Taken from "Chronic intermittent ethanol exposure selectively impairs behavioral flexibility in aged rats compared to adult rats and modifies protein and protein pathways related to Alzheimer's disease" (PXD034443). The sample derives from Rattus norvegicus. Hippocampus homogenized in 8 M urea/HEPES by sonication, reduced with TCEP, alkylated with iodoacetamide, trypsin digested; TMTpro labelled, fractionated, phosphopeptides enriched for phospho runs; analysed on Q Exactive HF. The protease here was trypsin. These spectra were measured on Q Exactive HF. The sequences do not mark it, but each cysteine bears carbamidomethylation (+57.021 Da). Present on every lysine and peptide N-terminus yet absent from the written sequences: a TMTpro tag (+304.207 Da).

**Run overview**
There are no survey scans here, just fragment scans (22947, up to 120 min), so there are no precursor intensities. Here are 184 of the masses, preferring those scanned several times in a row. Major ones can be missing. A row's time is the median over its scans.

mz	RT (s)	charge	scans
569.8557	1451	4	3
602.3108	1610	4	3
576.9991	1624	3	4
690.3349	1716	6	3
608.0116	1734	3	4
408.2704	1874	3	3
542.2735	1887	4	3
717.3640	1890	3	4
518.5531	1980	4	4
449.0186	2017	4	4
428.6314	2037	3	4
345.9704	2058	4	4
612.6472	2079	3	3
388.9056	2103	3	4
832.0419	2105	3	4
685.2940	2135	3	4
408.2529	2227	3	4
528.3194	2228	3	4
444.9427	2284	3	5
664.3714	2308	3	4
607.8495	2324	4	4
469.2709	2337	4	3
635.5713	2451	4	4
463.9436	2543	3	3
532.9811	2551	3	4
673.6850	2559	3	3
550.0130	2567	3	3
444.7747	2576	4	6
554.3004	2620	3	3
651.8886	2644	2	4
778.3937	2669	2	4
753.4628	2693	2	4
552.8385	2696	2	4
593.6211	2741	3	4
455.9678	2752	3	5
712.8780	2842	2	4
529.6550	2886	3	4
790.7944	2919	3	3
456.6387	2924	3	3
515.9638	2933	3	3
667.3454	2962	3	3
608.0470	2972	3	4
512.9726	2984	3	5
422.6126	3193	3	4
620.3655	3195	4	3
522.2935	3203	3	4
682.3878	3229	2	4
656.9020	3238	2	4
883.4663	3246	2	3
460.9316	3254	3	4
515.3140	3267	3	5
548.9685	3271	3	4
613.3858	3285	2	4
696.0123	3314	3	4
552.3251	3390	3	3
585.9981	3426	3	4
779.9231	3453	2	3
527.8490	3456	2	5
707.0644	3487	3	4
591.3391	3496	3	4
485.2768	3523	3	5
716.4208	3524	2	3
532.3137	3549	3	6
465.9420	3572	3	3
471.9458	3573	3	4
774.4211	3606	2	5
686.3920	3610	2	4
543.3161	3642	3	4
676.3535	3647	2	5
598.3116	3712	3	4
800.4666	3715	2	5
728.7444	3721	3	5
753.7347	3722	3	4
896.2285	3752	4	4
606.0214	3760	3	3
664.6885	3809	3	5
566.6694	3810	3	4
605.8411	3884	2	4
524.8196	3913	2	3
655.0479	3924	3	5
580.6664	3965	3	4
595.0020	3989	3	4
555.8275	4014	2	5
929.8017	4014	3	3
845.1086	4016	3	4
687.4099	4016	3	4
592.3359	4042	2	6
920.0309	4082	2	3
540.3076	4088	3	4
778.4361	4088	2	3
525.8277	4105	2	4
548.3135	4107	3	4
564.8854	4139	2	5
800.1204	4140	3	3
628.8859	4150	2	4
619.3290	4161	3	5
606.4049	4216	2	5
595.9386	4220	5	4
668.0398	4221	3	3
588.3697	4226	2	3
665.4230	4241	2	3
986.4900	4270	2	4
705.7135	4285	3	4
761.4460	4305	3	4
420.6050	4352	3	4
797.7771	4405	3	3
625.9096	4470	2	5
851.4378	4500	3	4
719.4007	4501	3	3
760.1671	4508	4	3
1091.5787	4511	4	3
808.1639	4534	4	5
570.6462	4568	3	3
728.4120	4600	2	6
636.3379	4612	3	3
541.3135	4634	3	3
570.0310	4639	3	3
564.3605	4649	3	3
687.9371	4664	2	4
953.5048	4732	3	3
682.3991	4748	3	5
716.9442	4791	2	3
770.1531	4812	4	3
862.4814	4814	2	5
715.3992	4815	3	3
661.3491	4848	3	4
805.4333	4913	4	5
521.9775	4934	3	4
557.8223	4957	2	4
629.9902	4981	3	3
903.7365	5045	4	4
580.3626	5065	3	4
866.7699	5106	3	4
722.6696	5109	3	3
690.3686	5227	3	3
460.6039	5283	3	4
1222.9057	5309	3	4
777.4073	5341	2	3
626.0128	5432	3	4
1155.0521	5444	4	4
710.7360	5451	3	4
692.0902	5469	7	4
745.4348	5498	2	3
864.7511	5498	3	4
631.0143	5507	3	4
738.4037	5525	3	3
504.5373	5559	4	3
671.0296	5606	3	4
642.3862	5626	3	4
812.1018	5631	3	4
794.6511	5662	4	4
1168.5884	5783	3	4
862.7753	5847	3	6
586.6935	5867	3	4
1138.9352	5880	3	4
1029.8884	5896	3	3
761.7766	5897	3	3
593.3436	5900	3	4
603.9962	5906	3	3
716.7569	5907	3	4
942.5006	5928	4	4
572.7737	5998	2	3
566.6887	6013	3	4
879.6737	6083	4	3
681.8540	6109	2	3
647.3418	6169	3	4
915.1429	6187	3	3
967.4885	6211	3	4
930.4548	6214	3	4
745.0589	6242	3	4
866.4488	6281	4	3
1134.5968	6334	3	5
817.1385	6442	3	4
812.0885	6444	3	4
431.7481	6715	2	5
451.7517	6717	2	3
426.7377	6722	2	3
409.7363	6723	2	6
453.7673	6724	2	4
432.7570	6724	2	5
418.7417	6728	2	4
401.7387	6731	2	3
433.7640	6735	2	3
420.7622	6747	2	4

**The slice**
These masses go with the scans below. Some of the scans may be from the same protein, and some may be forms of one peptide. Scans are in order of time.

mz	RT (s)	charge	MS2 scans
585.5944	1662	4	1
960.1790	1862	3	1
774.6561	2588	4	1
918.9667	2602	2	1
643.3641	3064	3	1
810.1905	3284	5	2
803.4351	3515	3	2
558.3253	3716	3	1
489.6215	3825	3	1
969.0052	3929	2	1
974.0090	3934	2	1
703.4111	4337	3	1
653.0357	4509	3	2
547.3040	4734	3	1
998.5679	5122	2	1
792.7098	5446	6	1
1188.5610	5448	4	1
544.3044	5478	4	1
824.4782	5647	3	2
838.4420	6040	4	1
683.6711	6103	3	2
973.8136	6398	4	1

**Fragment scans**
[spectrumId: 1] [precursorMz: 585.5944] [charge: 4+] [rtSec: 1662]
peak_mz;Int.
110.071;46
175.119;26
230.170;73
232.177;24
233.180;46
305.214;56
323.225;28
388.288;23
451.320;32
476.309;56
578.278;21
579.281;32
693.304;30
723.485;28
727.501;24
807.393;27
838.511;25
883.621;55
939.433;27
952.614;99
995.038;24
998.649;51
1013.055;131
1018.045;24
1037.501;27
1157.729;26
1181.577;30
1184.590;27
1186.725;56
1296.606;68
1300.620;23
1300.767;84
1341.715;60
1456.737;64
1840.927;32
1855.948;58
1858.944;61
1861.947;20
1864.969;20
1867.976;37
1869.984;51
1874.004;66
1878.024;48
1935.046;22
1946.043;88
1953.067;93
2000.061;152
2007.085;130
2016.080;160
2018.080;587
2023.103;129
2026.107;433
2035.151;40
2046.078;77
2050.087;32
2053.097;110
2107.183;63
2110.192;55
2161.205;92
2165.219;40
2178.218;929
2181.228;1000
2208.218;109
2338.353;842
Ions assigned: y1 (451.320), y2 (883.621), y3 (998.649), b7 (1341.715), b8 (1456.737), cleaved tag (305.214)
What it could be:
* SESGKEDDKK (confidence 90%)
Protein: Translocation protein SEC62 (Sec62, Q7TP42)

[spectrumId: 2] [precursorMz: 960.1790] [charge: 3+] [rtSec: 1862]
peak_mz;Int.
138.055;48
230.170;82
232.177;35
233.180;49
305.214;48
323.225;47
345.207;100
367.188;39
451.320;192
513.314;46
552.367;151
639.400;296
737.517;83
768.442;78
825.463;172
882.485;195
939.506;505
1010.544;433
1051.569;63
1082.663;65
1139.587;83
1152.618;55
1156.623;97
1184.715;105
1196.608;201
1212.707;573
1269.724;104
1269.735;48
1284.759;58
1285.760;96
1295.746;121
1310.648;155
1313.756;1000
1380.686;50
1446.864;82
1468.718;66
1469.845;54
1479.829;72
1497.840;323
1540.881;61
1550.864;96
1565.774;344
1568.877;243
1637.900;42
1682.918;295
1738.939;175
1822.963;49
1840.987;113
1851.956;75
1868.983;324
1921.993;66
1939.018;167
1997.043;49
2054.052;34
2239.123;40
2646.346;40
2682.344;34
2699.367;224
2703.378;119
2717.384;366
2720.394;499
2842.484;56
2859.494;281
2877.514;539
Ions assigned: y1 (451.320), y2 (552.367), y3 (639.400), y4 (768.442), y5 (825.463), y6 (882.485), y7 (939.506), y8 (1010.544), y9 (1139.587), y10 (1196.608), y11 (1310.648), y13 (1468.718), y14 (1565.774), b1 (737.517), b6 (1212.707), b7 (1313.756), b9 (1497.840), b10 (1568.877), b11 (1682.918), b13 (1868.983), b15 (1997.043), b16 (2054.052), b7-H2O (1295.746), b9-H2O (1479.829), b10-H2O (1550.864), b13-NH3 (1851.956), a6 (1184.715), a7 (1285.760), a9 (1469.845), a10 (1540.881), a13 (1840.987), cleaved tag (305.214)
What it could be:
* KTSGTETPSANGEAGGGESTK (confidence 99%)
Protein: DnaJ (Hsp40) homolog, subfamily B, member 12 (Dnajb12, Q5FVC4)

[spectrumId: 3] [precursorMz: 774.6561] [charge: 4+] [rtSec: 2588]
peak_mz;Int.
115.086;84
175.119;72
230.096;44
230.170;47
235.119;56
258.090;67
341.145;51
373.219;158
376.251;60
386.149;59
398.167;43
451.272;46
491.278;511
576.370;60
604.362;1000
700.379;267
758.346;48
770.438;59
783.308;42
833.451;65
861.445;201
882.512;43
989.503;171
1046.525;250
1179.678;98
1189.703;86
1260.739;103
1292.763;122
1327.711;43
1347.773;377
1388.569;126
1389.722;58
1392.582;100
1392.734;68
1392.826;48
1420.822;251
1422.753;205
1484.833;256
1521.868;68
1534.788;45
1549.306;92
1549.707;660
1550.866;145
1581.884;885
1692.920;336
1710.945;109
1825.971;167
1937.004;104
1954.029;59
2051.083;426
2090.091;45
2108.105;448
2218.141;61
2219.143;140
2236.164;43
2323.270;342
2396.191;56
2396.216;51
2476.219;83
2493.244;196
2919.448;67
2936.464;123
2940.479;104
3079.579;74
Ions assigned: y1 (175.119), y3 (373.219), y6 (700.379), y8 (1189.703), y9 (1260.739), y10 (1347.773), y11 (1484.833), y12 (1581.884), b1 (376.251), b2 (491.278), b3 (604.362), b5 (861.445), b6 (989.503), b7 (1046.525), b17 (2396.216), y13-NH3 (1692.920), y17-NH3 (2090.091), y18-NH3 (2218.141), a3 (576.370), a5 (833.451), PC-CO internal (230.096), PH internal (235.119), PC internal (258.090), PQD internal (341.145), PCQ internal (386.149), GPQD internal (398.167), PHSAGK internal (882.512), y18-NH3 isotope (2219.143)
What it could be:
* ADLPCQGPQDQPHSAGKPMVPTR (confidence 99%)
Protein: Sorbin and SH3 domain containing 1 (Sorbs1, A0ABK0LDC1)

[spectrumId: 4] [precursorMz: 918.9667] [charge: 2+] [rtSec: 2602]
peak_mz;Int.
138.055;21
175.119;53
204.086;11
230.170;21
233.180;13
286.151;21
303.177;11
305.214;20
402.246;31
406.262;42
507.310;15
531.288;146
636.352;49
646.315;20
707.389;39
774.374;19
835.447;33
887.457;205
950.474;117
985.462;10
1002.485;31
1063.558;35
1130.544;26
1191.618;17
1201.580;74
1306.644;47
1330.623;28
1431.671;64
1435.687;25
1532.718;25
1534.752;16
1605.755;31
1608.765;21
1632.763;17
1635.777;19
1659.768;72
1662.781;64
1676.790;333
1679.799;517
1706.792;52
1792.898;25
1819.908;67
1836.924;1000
Ions assigned: y1 (175.119), y2 (303.177), y3 (402.246), y4 (531.288), y5 (646.315), y6 (774.374), y7 (887.457), y8 (1002.485), y9 (1130.544), y10 (1201.580), y11 (1330.623), y12 (1431.671), b1 (406.262), b2 (507.310), b3 (636.352), b4 (707.389), b5 (835.447), b6 (950.474), b7 (1063.558), b8 (1191.618), b9 (1306.644), b10 (1435.687), b11 (1534.752), y2-NH3 (286.151), y8-NH3 (985.462), prec (1836.924), cleaved tag (305.214)
What it could be:
* TTEAQDLQDEVQR (confidence 99%)
Protein: Epidermal growth factor receptor pathway substrate 15 (Eps15, A0A8I5YC99)

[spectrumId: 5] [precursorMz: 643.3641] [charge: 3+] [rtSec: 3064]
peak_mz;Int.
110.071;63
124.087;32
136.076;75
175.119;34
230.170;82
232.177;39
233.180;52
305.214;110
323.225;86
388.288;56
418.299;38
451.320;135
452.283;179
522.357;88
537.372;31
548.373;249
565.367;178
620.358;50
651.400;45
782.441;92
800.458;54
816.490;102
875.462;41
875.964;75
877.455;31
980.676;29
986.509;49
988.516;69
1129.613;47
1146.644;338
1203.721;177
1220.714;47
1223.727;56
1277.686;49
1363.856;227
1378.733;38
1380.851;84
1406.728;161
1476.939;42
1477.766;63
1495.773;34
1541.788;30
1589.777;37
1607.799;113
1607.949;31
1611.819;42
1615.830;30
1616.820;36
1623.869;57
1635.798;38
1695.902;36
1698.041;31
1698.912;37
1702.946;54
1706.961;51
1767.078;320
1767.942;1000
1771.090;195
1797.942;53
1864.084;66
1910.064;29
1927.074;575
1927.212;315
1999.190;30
Ions assigned: y1 (451.320), y2 (522.357), y3 (651.400), y4 (782.441), b1 (418.299), b7 (1146.644), b8 (1277.686), b9 (1406.728), b10 (1477.766), b4-NH3 (800.458), b7-NH3 (1129.613), a9 (1378.733), cleaved tag (305.214)
What it could be:
* LRENLTDMEAK (confidence 99%)
Protein: CAP-Gly domain-containing linker protein 1 (Clip1, Q9JK25)

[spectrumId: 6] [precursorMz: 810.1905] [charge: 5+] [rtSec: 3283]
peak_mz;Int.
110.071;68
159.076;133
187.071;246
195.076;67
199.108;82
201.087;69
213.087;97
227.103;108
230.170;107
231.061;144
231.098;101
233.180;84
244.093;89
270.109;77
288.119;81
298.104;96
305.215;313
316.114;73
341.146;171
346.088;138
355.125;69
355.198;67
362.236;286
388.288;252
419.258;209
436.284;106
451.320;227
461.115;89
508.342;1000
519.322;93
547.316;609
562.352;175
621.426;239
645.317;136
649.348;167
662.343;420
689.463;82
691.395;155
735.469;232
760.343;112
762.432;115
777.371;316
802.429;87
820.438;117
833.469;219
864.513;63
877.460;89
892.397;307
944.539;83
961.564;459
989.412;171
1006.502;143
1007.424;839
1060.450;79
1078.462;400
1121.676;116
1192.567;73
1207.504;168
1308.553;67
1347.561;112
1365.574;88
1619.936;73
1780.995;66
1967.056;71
Ions assigned: y1 (451.320), y2 (508.342), y3 (621.426), y4 (735.469), y5 (864.513), y6 (961.564), y10 (1780.995), y12 (1967.056), b1 (362.236), b2 (419.258), b3 (547.316), b4 (662.343), b5 (777.371), b6 (892.397), b7 (1007.424), b8 (1078.462), b9 (1207.504), b10 (1308.553), b11 (1365.574), y6-NH3 (944.539), b4-NH3 (645.317), b5-NH3 (760.343), b7-H2O (989.412), b8-H2O (1060.450), b11-H2O (1347.561), a3 (519.322), TG internal (159.076), DA internal (187.071), EP-CO internal (199.108), AE internal (201.087), ET-H2O internal (213.087), EP internal (227.103), DD internal (231.061), ET internal (231.098), QD internal (244.093), ETG-H2O internal (270.109), ETG internal (288.119), DAE-H2O internal (298.104), DAE internal (316.114), PEN internal (341.146), DDD internal (346.088), DDDD internal (461.115), EK internal (562.352), EEK internal (691.395), EEEK internal (820.438), cleaved tag (305.215)
What it could be:
* GGQDDDDAETGLTEGEGEGEEEKEPENLGK (confidence 99%)
Protein: Synaptotagmin-2 (Syt2, P29101)

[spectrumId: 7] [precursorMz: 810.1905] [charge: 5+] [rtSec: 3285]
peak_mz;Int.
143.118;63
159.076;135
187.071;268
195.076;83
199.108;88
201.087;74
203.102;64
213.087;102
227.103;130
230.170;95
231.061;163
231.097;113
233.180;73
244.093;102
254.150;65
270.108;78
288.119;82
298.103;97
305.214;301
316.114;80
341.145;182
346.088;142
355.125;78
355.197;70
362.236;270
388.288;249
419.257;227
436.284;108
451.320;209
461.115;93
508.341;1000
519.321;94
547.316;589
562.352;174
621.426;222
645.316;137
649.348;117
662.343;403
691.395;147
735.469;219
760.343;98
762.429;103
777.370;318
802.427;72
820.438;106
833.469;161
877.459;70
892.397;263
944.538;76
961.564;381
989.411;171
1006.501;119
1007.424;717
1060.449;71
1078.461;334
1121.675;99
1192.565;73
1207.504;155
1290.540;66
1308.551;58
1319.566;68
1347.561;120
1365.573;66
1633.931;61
Same precursor as scan 6 and at about the same time. The peaks in common include scan 6's b9, b10, b11, y1, y2, y3, y4 and y6.
Ions assigned: y1 (451.320), y2 (508.341), y3 (621.426), y4 (735.469), y6 (961.564), b1 (362.236), b2 (419.257), b3 (547.316), b4 (662.343), b5 (777.370), b6 (892.397), b7 (1007.424), b8 (1078.461), b9 (1207.504), b10 (1308.551), b11 (1365.573), y6-NH3 (944.538), y9-H2O (1633.931), b4-NH3 (645.316), b5-NH3 (760.343), b7-H2O (989.411), b8-H2O (1060.449), b10-H2O (1290.540), b11-H2O (1347.561), a3 (519.321), TG internal (159.076), DA internal (187.071), EP-CO internal (199.108), AE internal (201.087), ET-CO internal (203.102), ET-H2O internal (213.087), EP internal (227.103), DD internal (231.061), ET internal (231.097), QD internal (244.093), ETG-H2O internal (270.108), ETG internal (288.119), DAE-H2O internal (298.103), DAE internal (316.114), PEN internal (341.145), DDD internal (346.088), DDDD internal (461.115), EK internal (562.352), EEK internal (691.395), EEEK internal (820.438), cleaved tag (305.214)
What it could be:
* GGQDDDDAETGLTEGEGEGEEEKEPENLGK (confidence 99%)
Protein: Synaptotagmin-2 (Syt2, P29101)

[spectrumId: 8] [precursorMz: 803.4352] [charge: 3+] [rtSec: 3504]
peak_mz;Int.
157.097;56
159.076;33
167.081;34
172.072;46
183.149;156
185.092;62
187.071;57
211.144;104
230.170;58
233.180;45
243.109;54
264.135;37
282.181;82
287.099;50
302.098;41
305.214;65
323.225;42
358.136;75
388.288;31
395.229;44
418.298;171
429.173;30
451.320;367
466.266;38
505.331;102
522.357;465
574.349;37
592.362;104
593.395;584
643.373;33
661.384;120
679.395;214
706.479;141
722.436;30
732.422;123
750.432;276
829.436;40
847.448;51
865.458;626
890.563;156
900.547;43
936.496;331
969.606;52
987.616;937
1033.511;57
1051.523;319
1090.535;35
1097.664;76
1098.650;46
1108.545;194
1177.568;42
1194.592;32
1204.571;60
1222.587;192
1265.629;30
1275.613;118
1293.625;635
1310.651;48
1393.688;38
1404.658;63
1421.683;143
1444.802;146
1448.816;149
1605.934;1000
Ions assigned: y1 (451.320), y2 (522.357), y3 (593.395), y4 (706.479), y6 (890.563), y7 (987.616), b1 (418.298), b2 (505.331), b3 (592.362), b4 (679.395), b5 (750.432), b6 (865.458), b7 (936.496), b8 (1051.523), b9 (1108.545), b10 (1222.587), b11 (1293.625), b12 (1421.683), y7-H2O (969.606), y8-H2O (1097.664), y8-NH3 (1098.650), b3-H2O (574.349), b4-H2O (661.384), b5-H2O (732.422), b6-H2O (847.448), b8-H2O (1033.511), b9-H2O (1090.535), b10-H2O (1204.571), b11-H2O (1275.613), b12-NH3 (1404.658), a5 (722.436), a10 (1194.592), a11 (1265.629), a12 (1393.688), PS-CO internal (157.097), SA internal (159.076), PS-H2O internal (167.081), GN internal (172.072), PL-CO internal (183.149), PS internal (185.092), AD internal (187.071), PL internal (211.144), GNA internal (243.109), PLA internal (282.181), N(+0.98)GN internal (287.099), DAN(+0.98) internal (302.098), AN(+0.98)GN internal (358.136), PSPL internal (395.229), PSPLA internal (466.266), cleaved tag (305.214)
What it could be:
* LSSSADAN(+0.98)GNAQPSPLAAK (confidence 99%)
Protein: Sorbin and SH3 domain containing 1 (Sorbs1, A0ABK0LDC1)

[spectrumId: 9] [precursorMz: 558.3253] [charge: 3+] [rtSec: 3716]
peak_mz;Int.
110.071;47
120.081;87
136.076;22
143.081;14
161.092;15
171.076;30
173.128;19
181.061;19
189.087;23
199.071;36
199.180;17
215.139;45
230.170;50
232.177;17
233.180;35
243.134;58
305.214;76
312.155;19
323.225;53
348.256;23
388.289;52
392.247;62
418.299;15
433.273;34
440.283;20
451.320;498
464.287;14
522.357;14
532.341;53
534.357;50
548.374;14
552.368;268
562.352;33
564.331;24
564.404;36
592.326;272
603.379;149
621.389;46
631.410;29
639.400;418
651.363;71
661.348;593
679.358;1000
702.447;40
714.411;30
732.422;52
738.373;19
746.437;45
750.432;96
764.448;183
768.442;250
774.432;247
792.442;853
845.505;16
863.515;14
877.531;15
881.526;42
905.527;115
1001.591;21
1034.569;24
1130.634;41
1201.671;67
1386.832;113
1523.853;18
Ions assigned: y1 (451.320), y2 (552.368), y3 (639.400), y4 (768.442), y5 (881.526), b1 (392.247), b3 (592.326), b4 (679.358), b5 (792.442), b6 (905.527), b7 (1034.569), y2-H2O (534.357), y3-H2O (621.389), y4-H2O (750.432), y5-H2O (863.515), b4-H2O (661.348), b5-H2O (774.432), a3 (564.331), a4 (651.363), a5 (764.448), a6 (877.531), ST-CO internal (161.092), ST-H2O internal (171.076), ST internal (189.087), LE-CO internal (215.139), LE internal (243.134), cleaved tag (305.214)
What it could be:
* SAESLLESTK (confidence 99%)
Protein: Sorbin and SH3 domain containing 1 (Sorbs1, A0ABK0LDC1)

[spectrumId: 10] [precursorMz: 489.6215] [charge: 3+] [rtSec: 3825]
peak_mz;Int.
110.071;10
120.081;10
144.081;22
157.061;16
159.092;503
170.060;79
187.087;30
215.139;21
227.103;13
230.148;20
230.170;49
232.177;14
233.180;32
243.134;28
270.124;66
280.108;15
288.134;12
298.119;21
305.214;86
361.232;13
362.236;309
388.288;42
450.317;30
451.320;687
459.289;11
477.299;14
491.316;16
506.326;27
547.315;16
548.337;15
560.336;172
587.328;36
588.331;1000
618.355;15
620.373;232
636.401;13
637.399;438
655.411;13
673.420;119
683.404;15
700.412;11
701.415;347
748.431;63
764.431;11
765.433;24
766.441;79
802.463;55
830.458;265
Ions assigned: y1 (451.320), y2 (637.399), y3 (766.441), b1 (362.236), b2 (459.289), b3 (588.331), b4 (701.415), b5 (830.458), y2-NH3 (620.373), y3-H2O (748.431), b4-H2O (683.404), a3 (560.336), a4 (673.420), a5 (802.463), EL-CO internal (215.139), PE internal (227.103), EL internal (243.134), immonium W (159.092), cleaved tag (305.214)
What it could be:
* GPELEWK (confidence 99%)
Protein: NADH:ubiquinone oxidoreductase subunit V3 (Ndufv3, G3V644)

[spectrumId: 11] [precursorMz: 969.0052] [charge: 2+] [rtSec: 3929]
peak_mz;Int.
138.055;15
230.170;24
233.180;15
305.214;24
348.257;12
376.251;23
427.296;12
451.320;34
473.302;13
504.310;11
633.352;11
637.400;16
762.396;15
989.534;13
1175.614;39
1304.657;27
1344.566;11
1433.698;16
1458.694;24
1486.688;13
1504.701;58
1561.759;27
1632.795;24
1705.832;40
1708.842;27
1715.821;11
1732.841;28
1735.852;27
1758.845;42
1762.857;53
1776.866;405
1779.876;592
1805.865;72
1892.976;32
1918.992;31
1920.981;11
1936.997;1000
Ions assigned: -
What it could be: no confident match

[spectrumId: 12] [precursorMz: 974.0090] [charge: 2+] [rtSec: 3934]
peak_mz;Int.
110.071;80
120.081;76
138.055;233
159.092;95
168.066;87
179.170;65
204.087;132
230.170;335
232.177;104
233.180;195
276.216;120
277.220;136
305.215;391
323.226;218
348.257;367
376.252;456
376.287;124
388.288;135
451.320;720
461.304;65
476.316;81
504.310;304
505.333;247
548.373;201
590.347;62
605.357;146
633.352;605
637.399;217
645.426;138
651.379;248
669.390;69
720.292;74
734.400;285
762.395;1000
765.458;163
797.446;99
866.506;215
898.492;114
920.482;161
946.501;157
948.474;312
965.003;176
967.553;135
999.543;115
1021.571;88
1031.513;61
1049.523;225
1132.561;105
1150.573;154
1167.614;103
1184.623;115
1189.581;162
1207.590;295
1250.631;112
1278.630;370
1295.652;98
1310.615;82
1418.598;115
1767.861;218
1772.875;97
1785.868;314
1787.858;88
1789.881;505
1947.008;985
Ions assigned: y1 (451.320), y2 (669.390), y4 (797.446), y5 (898.492), y6 (999.543), b1 (376.252), b2 (504.310), b3 (633.352), b4 (762.395), b5 (948.474), b6 (1049.523), b7 (1150.573), b8 (1207.590), b9 (1278.630), y2-H2O (651.379), y7-H2O (1167.614), b6-H2O (1031.513), b7-H2O (1132.561), b8-H2O (1189.581), a1 (348.257), a2 (476.316), a3 (605.357), a4 (734.400), a5 (920.482), a9 (1250.631), prec-H2O^2+ (965.003), prec (1947.008), immonium W (159.092), cleaved tag (305.215)
What it could be:
* AQEEWTTGAW(+31.99)K (confidence 90%)
Protein: Secretory carrier-associated membrane protein 5 (Scamp5, Q9JKE3)

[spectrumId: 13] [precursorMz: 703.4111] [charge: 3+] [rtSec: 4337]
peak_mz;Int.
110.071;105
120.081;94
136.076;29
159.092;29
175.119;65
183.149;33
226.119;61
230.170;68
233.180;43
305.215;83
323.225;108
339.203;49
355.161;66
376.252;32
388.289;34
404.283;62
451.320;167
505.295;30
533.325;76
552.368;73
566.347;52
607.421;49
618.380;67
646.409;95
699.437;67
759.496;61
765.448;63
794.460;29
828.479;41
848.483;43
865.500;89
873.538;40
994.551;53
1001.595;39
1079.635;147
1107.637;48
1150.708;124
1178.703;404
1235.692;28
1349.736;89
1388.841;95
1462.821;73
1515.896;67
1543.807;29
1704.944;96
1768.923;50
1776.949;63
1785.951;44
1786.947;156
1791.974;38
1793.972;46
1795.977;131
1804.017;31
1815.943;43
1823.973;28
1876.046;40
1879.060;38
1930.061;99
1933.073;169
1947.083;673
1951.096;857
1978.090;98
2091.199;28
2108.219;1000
Ions assigned: y1 (175.119), y2 (607.421), y4 (865.500), y5 (994.551), y6 (1107.637), y7 (1235.692), y8 (1349.736), y9 (1462.821), y11 (1704.944), b1 (404.283), b2 (533.325), b3 (646.409), b4 (759.496), b5 (873.538), b6 (1001.595), y4-NH3 (848.483), prec (2108.219), cleaved tag (305.215)
What it could be:
* VELLNQLEEEKR (confidence 90%)
Protein: CAP-Gly domain-containing linker protein 1 (Clip1, Q9JK25)

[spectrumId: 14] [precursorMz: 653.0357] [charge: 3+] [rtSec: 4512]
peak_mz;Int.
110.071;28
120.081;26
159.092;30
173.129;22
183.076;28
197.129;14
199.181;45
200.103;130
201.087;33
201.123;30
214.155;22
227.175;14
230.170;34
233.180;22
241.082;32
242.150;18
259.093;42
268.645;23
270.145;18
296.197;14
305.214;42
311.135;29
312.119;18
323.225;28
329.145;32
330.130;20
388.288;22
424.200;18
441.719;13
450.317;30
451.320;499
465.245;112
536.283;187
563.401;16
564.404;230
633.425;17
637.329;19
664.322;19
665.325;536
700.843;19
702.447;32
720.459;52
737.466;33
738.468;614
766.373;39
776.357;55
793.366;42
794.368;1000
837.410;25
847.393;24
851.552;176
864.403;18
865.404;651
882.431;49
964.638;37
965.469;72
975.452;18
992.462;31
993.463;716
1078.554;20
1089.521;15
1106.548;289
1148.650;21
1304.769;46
Ions assigned: y1 (451.320), y2 (564.404), y4 (738.468), y5 (851.552), y6 (964.638), b1 (465.245), b2 (536.283), b3 (665.325), b4 (794.368), b5 (865.404), b6 (993.463), b7 (1106.548), y3-H2O (633.425), y4-H2O (720.459), b4-H2O (776.357), b5-H2O (847.393), b6-H2O (975.452), b7-NH3 (1089.521), a3 (637.329), a4 (766.373), a5 (837.410), a6 (965.469), a7 (1078.554), IS-CO internal (173.129), AE-H2O internal (183.076), LI-CO internal (199.181), AQ internal (200.103), AE internal (201.087), IS internal (201.123), QL-CO internal (214.155), LI internal (227.175), EE-H2O internal (241.082), QL internal (242.150), EE internal (259.093), EAQ-H2O internal (311.135), AEE-H2O internal (312.119), EAQ internal (329.145), AEE internal (330.130), cleaved tag (305.214)
What it could be:
* CAEEAQLISSLK (confidence 99%)
Protein: Epidermal growth factor receptor pathway substrate 15 (Eps15, A0A8I5YC99)

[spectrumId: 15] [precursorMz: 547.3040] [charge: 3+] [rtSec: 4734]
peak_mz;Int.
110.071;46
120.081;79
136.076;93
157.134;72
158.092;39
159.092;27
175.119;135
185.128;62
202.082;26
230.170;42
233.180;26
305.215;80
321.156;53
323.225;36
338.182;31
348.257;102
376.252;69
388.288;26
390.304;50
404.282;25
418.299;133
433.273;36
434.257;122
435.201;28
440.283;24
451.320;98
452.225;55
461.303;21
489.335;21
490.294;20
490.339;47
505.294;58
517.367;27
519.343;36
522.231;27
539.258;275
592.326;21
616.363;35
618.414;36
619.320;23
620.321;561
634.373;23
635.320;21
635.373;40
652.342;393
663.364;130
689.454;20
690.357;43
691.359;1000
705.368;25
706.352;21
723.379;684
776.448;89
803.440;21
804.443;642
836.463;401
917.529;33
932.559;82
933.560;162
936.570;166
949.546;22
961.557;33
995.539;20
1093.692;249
Ions assigned: y1 (175.119), y2 (338.182), y3 (452.225), y4 (539.258), y5 (652.342), y6 (723.379), y7 (836.463), y8 (949.546), b1 (376.252), b2 (505.294), b3 (620.321), b4 (691.359), b5 (804.443), b6 (917.529), y1-NH3 (158.092), y2-NH3 (321.156), y3-NH3 (435.201), y4-NH3 (522.231), y5-NH3 (635.320), y6-H2O (705.368), y6-NH3 (706.352), a1 (348.257), a3 (592.326), a4 (663.364), a5 (776.448), AI-CO internal (157.134), AI internal (185.128), SN internal (202.082), immonium Y (136.076), cleaved tag (305.215)
What it could be:
* AEDAIIALSNYR (confidence 99%)
Protein: Phosphatidylinositol-3,5-bisphosphate 3-phosphatase MTMR3 (Mtmr3, Q5PQT2)

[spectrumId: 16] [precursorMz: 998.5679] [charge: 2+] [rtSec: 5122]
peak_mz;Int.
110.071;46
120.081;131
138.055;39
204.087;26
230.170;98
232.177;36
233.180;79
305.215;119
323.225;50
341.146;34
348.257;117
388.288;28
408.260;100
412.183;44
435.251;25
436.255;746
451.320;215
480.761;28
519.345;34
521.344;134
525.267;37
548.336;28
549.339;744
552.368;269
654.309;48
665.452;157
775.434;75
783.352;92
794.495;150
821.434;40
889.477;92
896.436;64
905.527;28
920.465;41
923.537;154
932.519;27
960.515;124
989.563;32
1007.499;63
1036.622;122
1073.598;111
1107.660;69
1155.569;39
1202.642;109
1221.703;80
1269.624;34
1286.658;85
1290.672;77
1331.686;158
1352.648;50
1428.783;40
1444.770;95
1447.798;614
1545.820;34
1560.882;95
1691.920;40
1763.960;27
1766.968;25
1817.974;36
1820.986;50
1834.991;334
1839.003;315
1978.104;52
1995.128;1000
Ions assigned: y1 (451.320), y2 (552.368), y3 (665.452), y4 (794.495), y5 (923.537), y6 (1036.622), y7 (1107.660), y8 (1221.703), y10 (1447.798), y11 (1560.882), b1 (436.255), b2 (549.339), b4 (775.434), b5 (889.477), b6 (960.515), b7 (1073.598), b8 (1202.642), b9 (1331.686), b10 (1444.770), b11 (1545.820), y5-H2O (905.527), a1 (408.260), a2 (521.344), a6 (932.519), prec-H2O^2+ (989.563), PEN internal (341.146), PENA internal (412.183), PENAL internal (525.267), PENALE internal (654.309), cleaved tag (305.215)
What it could be:
* MIPENALEEITK (confidence 99%)
Protein: Nuclear receptor-binding protein (Nrbp1, A0A8I6GAD6)

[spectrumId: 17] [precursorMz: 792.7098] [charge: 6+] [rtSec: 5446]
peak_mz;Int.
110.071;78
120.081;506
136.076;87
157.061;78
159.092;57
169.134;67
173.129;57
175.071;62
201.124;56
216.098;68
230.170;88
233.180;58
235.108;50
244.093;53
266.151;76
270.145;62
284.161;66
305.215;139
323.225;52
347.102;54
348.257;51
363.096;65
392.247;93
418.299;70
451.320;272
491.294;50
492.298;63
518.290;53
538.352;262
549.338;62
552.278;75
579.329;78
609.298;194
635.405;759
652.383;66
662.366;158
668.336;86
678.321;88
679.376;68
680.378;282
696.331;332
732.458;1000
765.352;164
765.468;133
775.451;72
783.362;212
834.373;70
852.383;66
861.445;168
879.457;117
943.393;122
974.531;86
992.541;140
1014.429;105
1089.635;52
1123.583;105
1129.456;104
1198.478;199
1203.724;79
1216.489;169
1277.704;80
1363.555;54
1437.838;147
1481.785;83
Ions assigned: y1 (451.320), y2 (538.352), y3 (635.405), y4 (732.458), b1 (392.247), b2 (552.278), b3 (609.298), b4 (696.331), b5 (783.362), b6 (943.393), b7 (1014.429), b8 (1129.456), b9 (1216.489), b10 (1363.555), b4-H2O (678.321), b5-H2O (765.352), b9-H2O (1198.478), a4 (668.336), SS-H2O internal (157.061), SI-CO internal (173.129), SS internal (175.071), SI internal (201.124), SQ internal (216.098), SF internal (235.108), PVS-H2O internal (266.151), PVS internal (284.161), CAD internal (347.102), CSD internal (363.096), immonium F (120.081), cleaved tag (305.215)
What it could be:
* SCGSSCADSFVSSSSSQPVSIFSTSQVGLSSLCSDEPPSK (confidence 90%)
Protein: Reticulon (Rtn3, A0A8I6ASN6)

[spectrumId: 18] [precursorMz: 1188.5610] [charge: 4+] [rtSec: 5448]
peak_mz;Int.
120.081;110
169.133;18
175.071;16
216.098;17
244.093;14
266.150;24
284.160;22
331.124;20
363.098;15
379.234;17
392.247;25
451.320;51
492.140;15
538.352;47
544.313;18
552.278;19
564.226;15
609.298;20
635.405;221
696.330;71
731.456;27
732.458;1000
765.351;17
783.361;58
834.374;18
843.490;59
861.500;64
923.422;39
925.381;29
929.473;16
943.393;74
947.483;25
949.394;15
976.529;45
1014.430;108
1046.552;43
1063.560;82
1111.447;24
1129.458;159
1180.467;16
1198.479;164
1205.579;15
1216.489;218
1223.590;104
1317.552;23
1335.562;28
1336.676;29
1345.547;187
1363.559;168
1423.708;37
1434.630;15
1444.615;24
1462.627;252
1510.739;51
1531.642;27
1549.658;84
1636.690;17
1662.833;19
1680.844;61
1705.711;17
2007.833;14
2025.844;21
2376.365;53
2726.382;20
Same neutral mass as scan 17, in a different charge state and at about the same time. The peaks in common include scan 17's b7, b8, b9, b10, y1, y2, y3 and y4.
Ions assigned: y1 (451.320), y2 (538.352), y3 (635.405), y4 (732.458), y5 (861.500), y6 (976.529), y7 (1063.560), y8 (1223.590), y9 (1336.676), y10 (1423.708), y11 (1510.739), y13 (1680.844), y23 (2726.382), b1 (392.247), b2 (552.278), b3 (609.298), b4 (696.330), b5 (783.361), b6 (943.393), b7 (1014.430), b8 (1129.458), b9 (1216.489), b10 (1363.559), b11 (1462.627), b12 (1549.658), b13 (1636.690), b17 (2025.844), y5-H2O (843.490), y8-H2O (1205.579), y13-H2O (1662.833), b5-H2O (765.351), b6-H2O (925.381), b8-H2O (1111.447), b9-H2O (1198.479), b10-H2O (1345.547), b11-H2O (1444.615), b12-H2O (1531.642), b14-H2O (1705.711), b17-H2O (2007.833), a10 (1335.562), a11 (1434.630), SS internal (175.071), SQ internal (216.098), PVS-H2O internal (266.150), PVS internal (284.160), CSD internal (363.098), CSDE internal (492.140), PVSIF internal (544.313), immonium F (120.081)
What it could be:
* SCGSSCADSFVSSSSSQPVSIFSTSQVGLSSLCSDEPPSK (confidence 99%)
Protein: Reticulon (Rtn3, A0A8I6ASN6)

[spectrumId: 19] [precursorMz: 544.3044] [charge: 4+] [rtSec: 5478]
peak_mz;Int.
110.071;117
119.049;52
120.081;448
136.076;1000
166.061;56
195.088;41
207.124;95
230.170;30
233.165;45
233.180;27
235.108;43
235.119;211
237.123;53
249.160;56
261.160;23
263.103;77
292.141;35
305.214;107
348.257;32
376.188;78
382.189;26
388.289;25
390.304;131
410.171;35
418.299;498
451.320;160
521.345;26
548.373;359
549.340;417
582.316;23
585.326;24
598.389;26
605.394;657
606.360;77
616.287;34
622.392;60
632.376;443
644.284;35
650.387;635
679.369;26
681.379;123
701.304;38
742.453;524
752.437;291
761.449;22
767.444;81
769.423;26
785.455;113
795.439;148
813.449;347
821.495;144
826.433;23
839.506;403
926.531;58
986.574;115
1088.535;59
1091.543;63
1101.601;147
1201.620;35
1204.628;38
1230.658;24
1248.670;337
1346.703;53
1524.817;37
Ions assigned: y1 (451.320), y2 (548.373), y3 (605.394), y4 (742.453), y5 (839.506), y6 (986.574), y7 (1101.601), y8 (1248.670), y9^2+ (681.379), y10 (1524.817), b1 (418.299), b2 (549.340), b3 (650.387), b4 (813.449), b5 (926.531), y8-H2O (1230.658), b3-H2O (632.376), b4-H2O (795.439), a1 (390.304), a2 (521.345), a3 (622.392), a4 (785.455), HG internal (195.088), PH-CO internal (207.124), LF-CO internal (233.165), FD-CO internal (235.108), PH internal (235.119), LF internal (261.160), FD internal (263.103), PHG internal (292.141), LFD internal (376.188), FPH internal (382.189), FDF internal (410.171), immonium H (110.071), immonium F (120.081), immonium Y (136.076), cleaved tag (305.214)
What it could be:
* IMTYLFDFPHGPK (confidence 99%)
Protein: Cytosolic purine 5'-nucleotidase (Nt5c2, D3ZMY7)

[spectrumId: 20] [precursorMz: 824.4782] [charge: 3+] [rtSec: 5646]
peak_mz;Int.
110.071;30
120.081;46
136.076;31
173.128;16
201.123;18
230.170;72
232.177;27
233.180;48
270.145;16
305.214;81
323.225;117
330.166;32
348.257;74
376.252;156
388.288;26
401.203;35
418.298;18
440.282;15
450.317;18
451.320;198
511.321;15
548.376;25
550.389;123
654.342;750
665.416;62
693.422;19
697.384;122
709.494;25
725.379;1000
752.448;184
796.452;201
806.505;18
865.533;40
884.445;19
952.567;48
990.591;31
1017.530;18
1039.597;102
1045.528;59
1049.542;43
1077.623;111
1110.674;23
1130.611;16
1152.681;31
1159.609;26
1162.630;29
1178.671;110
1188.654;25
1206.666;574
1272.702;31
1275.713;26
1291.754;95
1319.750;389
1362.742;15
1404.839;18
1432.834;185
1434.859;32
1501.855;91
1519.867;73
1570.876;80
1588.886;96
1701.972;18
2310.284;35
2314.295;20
Ions assigned: -
What it could be: no confident match

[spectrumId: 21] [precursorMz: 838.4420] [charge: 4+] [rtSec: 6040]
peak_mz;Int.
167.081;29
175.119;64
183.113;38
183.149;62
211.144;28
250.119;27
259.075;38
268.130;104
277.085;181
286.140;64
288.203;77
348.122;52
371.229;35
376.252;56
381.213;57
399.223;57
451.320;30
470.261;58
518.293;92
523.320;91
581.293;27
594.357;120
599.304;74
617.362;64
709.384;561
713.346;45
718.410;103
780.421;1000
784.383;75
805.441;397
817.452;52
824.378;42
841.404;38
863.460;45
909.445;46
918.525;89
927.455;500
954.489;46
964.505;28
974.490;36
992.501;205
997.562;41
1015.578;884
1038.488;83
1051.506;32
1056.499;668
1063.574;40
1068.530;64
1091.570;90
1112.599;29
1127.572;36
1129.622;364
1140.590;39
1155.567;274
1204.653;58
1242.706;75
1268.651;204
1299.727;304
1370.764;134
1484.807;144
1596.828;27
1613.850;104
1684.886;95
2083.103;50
Ions assigned: y1 (175.119), y2 (288.203), y4 (518.293), y5 (617.362), y6 (718.410), y7 (805.441), y8 (918.525), y9 (1015.578), y10 (1129.622), y11 (1242.706), y12 (1299.727), y13 (1370.764), y14 (1484.807), y15 (1613.850), y16 (1684.886), y20 (2083.103), b1 (376.252), b2 (523.320), b3 (594.357), b4 (709.384), b5 (780.421), b6 (927.455), b7 (1056.499), b8 (1155.567), b9 (1268.651), y9-H2O (997.562), y10-NH3 (1112.599), y15-NH3 (1596.828), b6-CH4SO (863.460), b6-H2O (909.445), b7-CH4SO (992.501), b7-H2O (1038.488), b8-CH4SO (1091.570), b9-CH4SO (1204.653), a8 (1127.572), IP-CO internal (183.149), IP internal (211.144), M(+15.99)E-H2O internal (259.075), PST-H2O internal (268.130), M(+15.99)E internal (277.085), PST internal (286.140), AM(+15.99)E internal (348.122), IPST internal (399.223), PSTLA internal (470.261), PSTLAE internal (599.304)
What it could be:
* AFADAM(+15.99)EVIPSTLAENAGLNPISTVTELR (confidence 99%)
Protein: T-complex protein 1 subunit delta (Cct4, Q7TPB1)

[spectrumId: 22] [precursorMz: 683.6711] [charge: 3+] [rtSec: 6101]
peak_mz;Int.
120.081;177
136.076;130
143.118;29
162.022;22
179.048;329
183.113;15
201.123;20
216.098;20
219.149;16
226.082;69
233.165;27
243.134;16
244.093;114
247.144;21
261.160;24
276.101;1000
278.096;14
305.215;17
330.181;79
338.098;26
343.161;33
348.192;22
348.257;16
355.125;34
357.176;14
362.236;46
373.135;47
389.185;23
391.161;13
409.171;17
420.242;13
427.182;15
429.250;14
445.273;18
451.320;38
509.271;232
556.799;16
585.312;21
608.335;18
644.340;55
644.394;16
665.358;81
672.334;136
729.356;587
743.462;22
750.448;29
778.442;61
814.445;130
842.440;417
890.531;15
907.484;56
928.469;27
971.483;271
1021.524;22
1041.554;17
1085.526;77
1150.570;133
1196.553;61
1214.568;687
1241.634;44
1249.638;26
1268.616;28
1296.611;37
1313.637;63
Ions assigned: y1 (179.048), y2 (276.101), y3 (389.185), b1 (362.236), b2 (509.271), b3 (672.334), b4 (729.356), b5 (842.440), b6 (971.483), b7 (1085.526), b8 (1214.568), b9 (1313.637), b2-CH4SO (445.273), b3-CH4SO (608.335), b4-CH4SO (665.358), b5-CH4SO (778.442), b6-CH4SO (907.484), b7-CH4SO (1021.524), b8-CH4SO (1150.570), b8-H2O (1196.553), b9-CH4SO (1249.638), b9-NH3 (1296.611), a3 (644.340), a5 (814.445), LS-H2O internal (183.113), LS internal (201.123), EN-CO internal (216.098), VF-CO internal (219.149), EN-H2O internal (226.082), FL-CO internal (233.165), IE internal (243.134), EN internal (244.093), VF internal (247.144), FL internal (261.160), FLS-H2O internal (330.181), NEV internal (343.161), FLS internal (348.192), ENE-H2O internal (355.125), IEN internal (357.176), ENE internal (373.135), immonium F (120.081), immonium Y (136.076), cleaved tag (305.215)
What it could be:
* GM(+15.99)YGIENEVFLSLPC (confidence 99%)
Protein: L-lactate dehydrogenase B chain (Ldhb, P42123)

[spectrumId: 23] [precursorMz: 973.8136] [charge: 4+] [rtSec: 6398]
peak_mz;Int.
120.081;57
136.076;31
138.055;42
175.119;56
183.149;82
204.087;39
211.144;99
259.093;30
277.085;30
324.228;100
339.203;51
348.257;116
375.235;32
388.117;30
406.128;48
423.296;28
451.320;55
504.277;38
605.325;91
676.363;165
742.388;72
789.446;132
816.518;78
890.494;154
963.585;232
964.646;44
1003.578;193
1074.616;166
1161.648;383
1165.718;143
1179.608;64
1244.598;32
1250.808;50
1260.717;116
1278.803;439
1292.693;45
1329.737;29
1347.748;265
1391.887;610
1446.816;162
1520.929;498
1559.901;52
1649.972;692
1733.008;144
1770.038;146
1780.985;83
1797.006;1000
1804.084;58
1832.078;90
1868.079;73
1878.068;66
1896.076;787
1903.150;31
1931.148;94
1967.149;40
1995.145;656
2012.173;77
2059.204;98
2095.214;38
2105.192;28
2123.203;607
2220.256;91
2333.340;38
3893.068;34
Ions assigned: y1 (175.119), y3 (375.235), y4 (504.277), y5 (605.325), y6 (676.363), y7 (789.446), y8 (890.494), y9 (1003.578), y10 (1074.616), y11 (1161.648), y12 (1260.717), y13 (1347.748), y14 (1446.816), y15 (1559.901), y17 (1770.038), b4 (964.646), b6 (1165.718), b7 (1278.803), b8 (1391.887), b9 (1520.929), b10 (1649.972), b11 (1797.006), b12 (1896.076), b13 (1995.145), b14 (2123.203), b15 (2220.256), b16 (2333.340), y13-H2O (1329.737), b11-CH4SO (1733.008), b12-CH4SO (1832.078), b12-H2O (1878.068), b13-CH4SO (1931.148), b14-CH4SO (2059.204), b14-H2O (2105.192), a7 (1250.808), a12 (1868.079), a13 (1967.149), a14 (2095.214), PL-CO internal (183.149), PL internal (211.144), EE internal (259.093), EM(+15.99) internal (277.085), PLL internal (324.228), QPL internal (339.203), EEM(+15.99)-H2O internal (388.117), EEM(+15.99) internal (406.128), PLLV internal (423.296)
What it could be:
* KGGISNILEEM(+15.99)VVQPLLVSVSALTLATETVR (confidence 99%)
Protein: T-complex protein 1 subunit delta (Cct4, Q7TPB1)

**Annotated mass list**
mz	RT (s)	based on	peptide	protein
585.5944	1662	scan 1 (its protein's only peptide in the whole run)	SESGKEDDKK	Sec62 (rests on one peptide)
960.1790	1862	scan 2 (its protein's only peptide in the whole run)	KTSGTETPSANGEAGGGESTK	Dnajb12 (rests on one peptide)
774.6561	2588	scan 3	ADLPCQGPQDQPHSAGKPMVPTR	Sorbs1
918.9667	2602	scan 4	TTEAQDLQDEVQR	Eps15
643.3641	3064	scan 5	LRENLTDMEAK	Clip1
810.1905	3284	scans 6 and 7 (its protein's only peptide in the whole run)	GGQDDDDAETGLTEGEGEGEEEKEPENLGK	Syt2 (rests on one peptide)
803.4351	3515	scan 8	LSSSADAN(+0.98)GNAQPSPLAAK	Sorbs1
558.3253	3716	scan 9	SAESLLESTK	Sorbs1
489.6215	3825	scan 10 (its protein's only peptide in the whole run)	GPELEWK	Ndufv3 (rests on one peptide)
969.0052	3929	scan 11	not assigned	-
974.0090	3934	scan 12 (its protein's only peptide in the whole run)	AQEEWTTGAW(+31.99)K	Scamp5 (rests on one peptide)
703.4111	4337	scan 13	VELLNQLEEEKR	Clip1
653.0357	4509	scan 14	CAEEAQLISSLK	Eps15
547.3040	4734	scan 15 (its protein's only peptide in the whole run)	AEDAIIALSNYR	Mtmr3 (rests on one peptide)
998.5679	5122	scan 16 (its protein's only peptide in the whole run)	MIPENALEEITK	Nrbp1 (rests on one peptide)
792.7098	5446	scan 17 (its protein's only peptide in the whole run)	SCGSSCADSFVSSSSSQPVSIFSTSQVGLSSLCSDEPPSK	Rtn3 (rests on one peptide)
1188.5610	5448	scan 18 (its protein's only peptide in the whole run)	SCGSSCADSFVSSSSSQPVSIFSTSQVGLSSLCSDEPPSK	Rtn3 (rests on one peptide)
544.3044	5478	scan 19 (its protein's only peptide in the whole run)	IMTYLFDFPHGPK	Nt5c2 (rests on one peptide)
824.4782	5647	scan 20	not assigned	-
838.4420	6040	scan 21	AFADAM(+15.99)EVIPSTLAENAGLNPISTVTELR	Cct4
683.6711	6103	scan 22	GM(+15.99)YGIENEVFLSLPC	Ldhb
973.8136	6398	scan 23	KGGISNILEEM(+15.99)VVQPLLVSVSALTLATETVR	Cct4

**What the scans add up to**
- Scans 3, 8 and 9: 3 peptides of Sorbin and SH3 domain containing 1 (Sorbs1, A0ABK0LDC1). These scans cover residues 113-131, 784-793 and 946-968 of its 1623 residues.
- Scans 4 and 14: 2 peptides of Epidermal growth factor receptor pathway substrate 15 (Eps15, A0A8I5YC99). These scans cover residues 403-415 and 455-466 of its 933 residues.
- Scans 5 and 13: 2 peptides of CAP-Gly domain-containing linker protein 1 (Clip1, Q9JK25). These scans cover residues 424-435 and 771-781 of its 1320 residues.
- Scans 21 and 23: 2 peptides of T-complex protein 1 subunit delta (Cct4, Q7TPB1). These scans cover residues 453-481 and 497-527 of its 539 residues.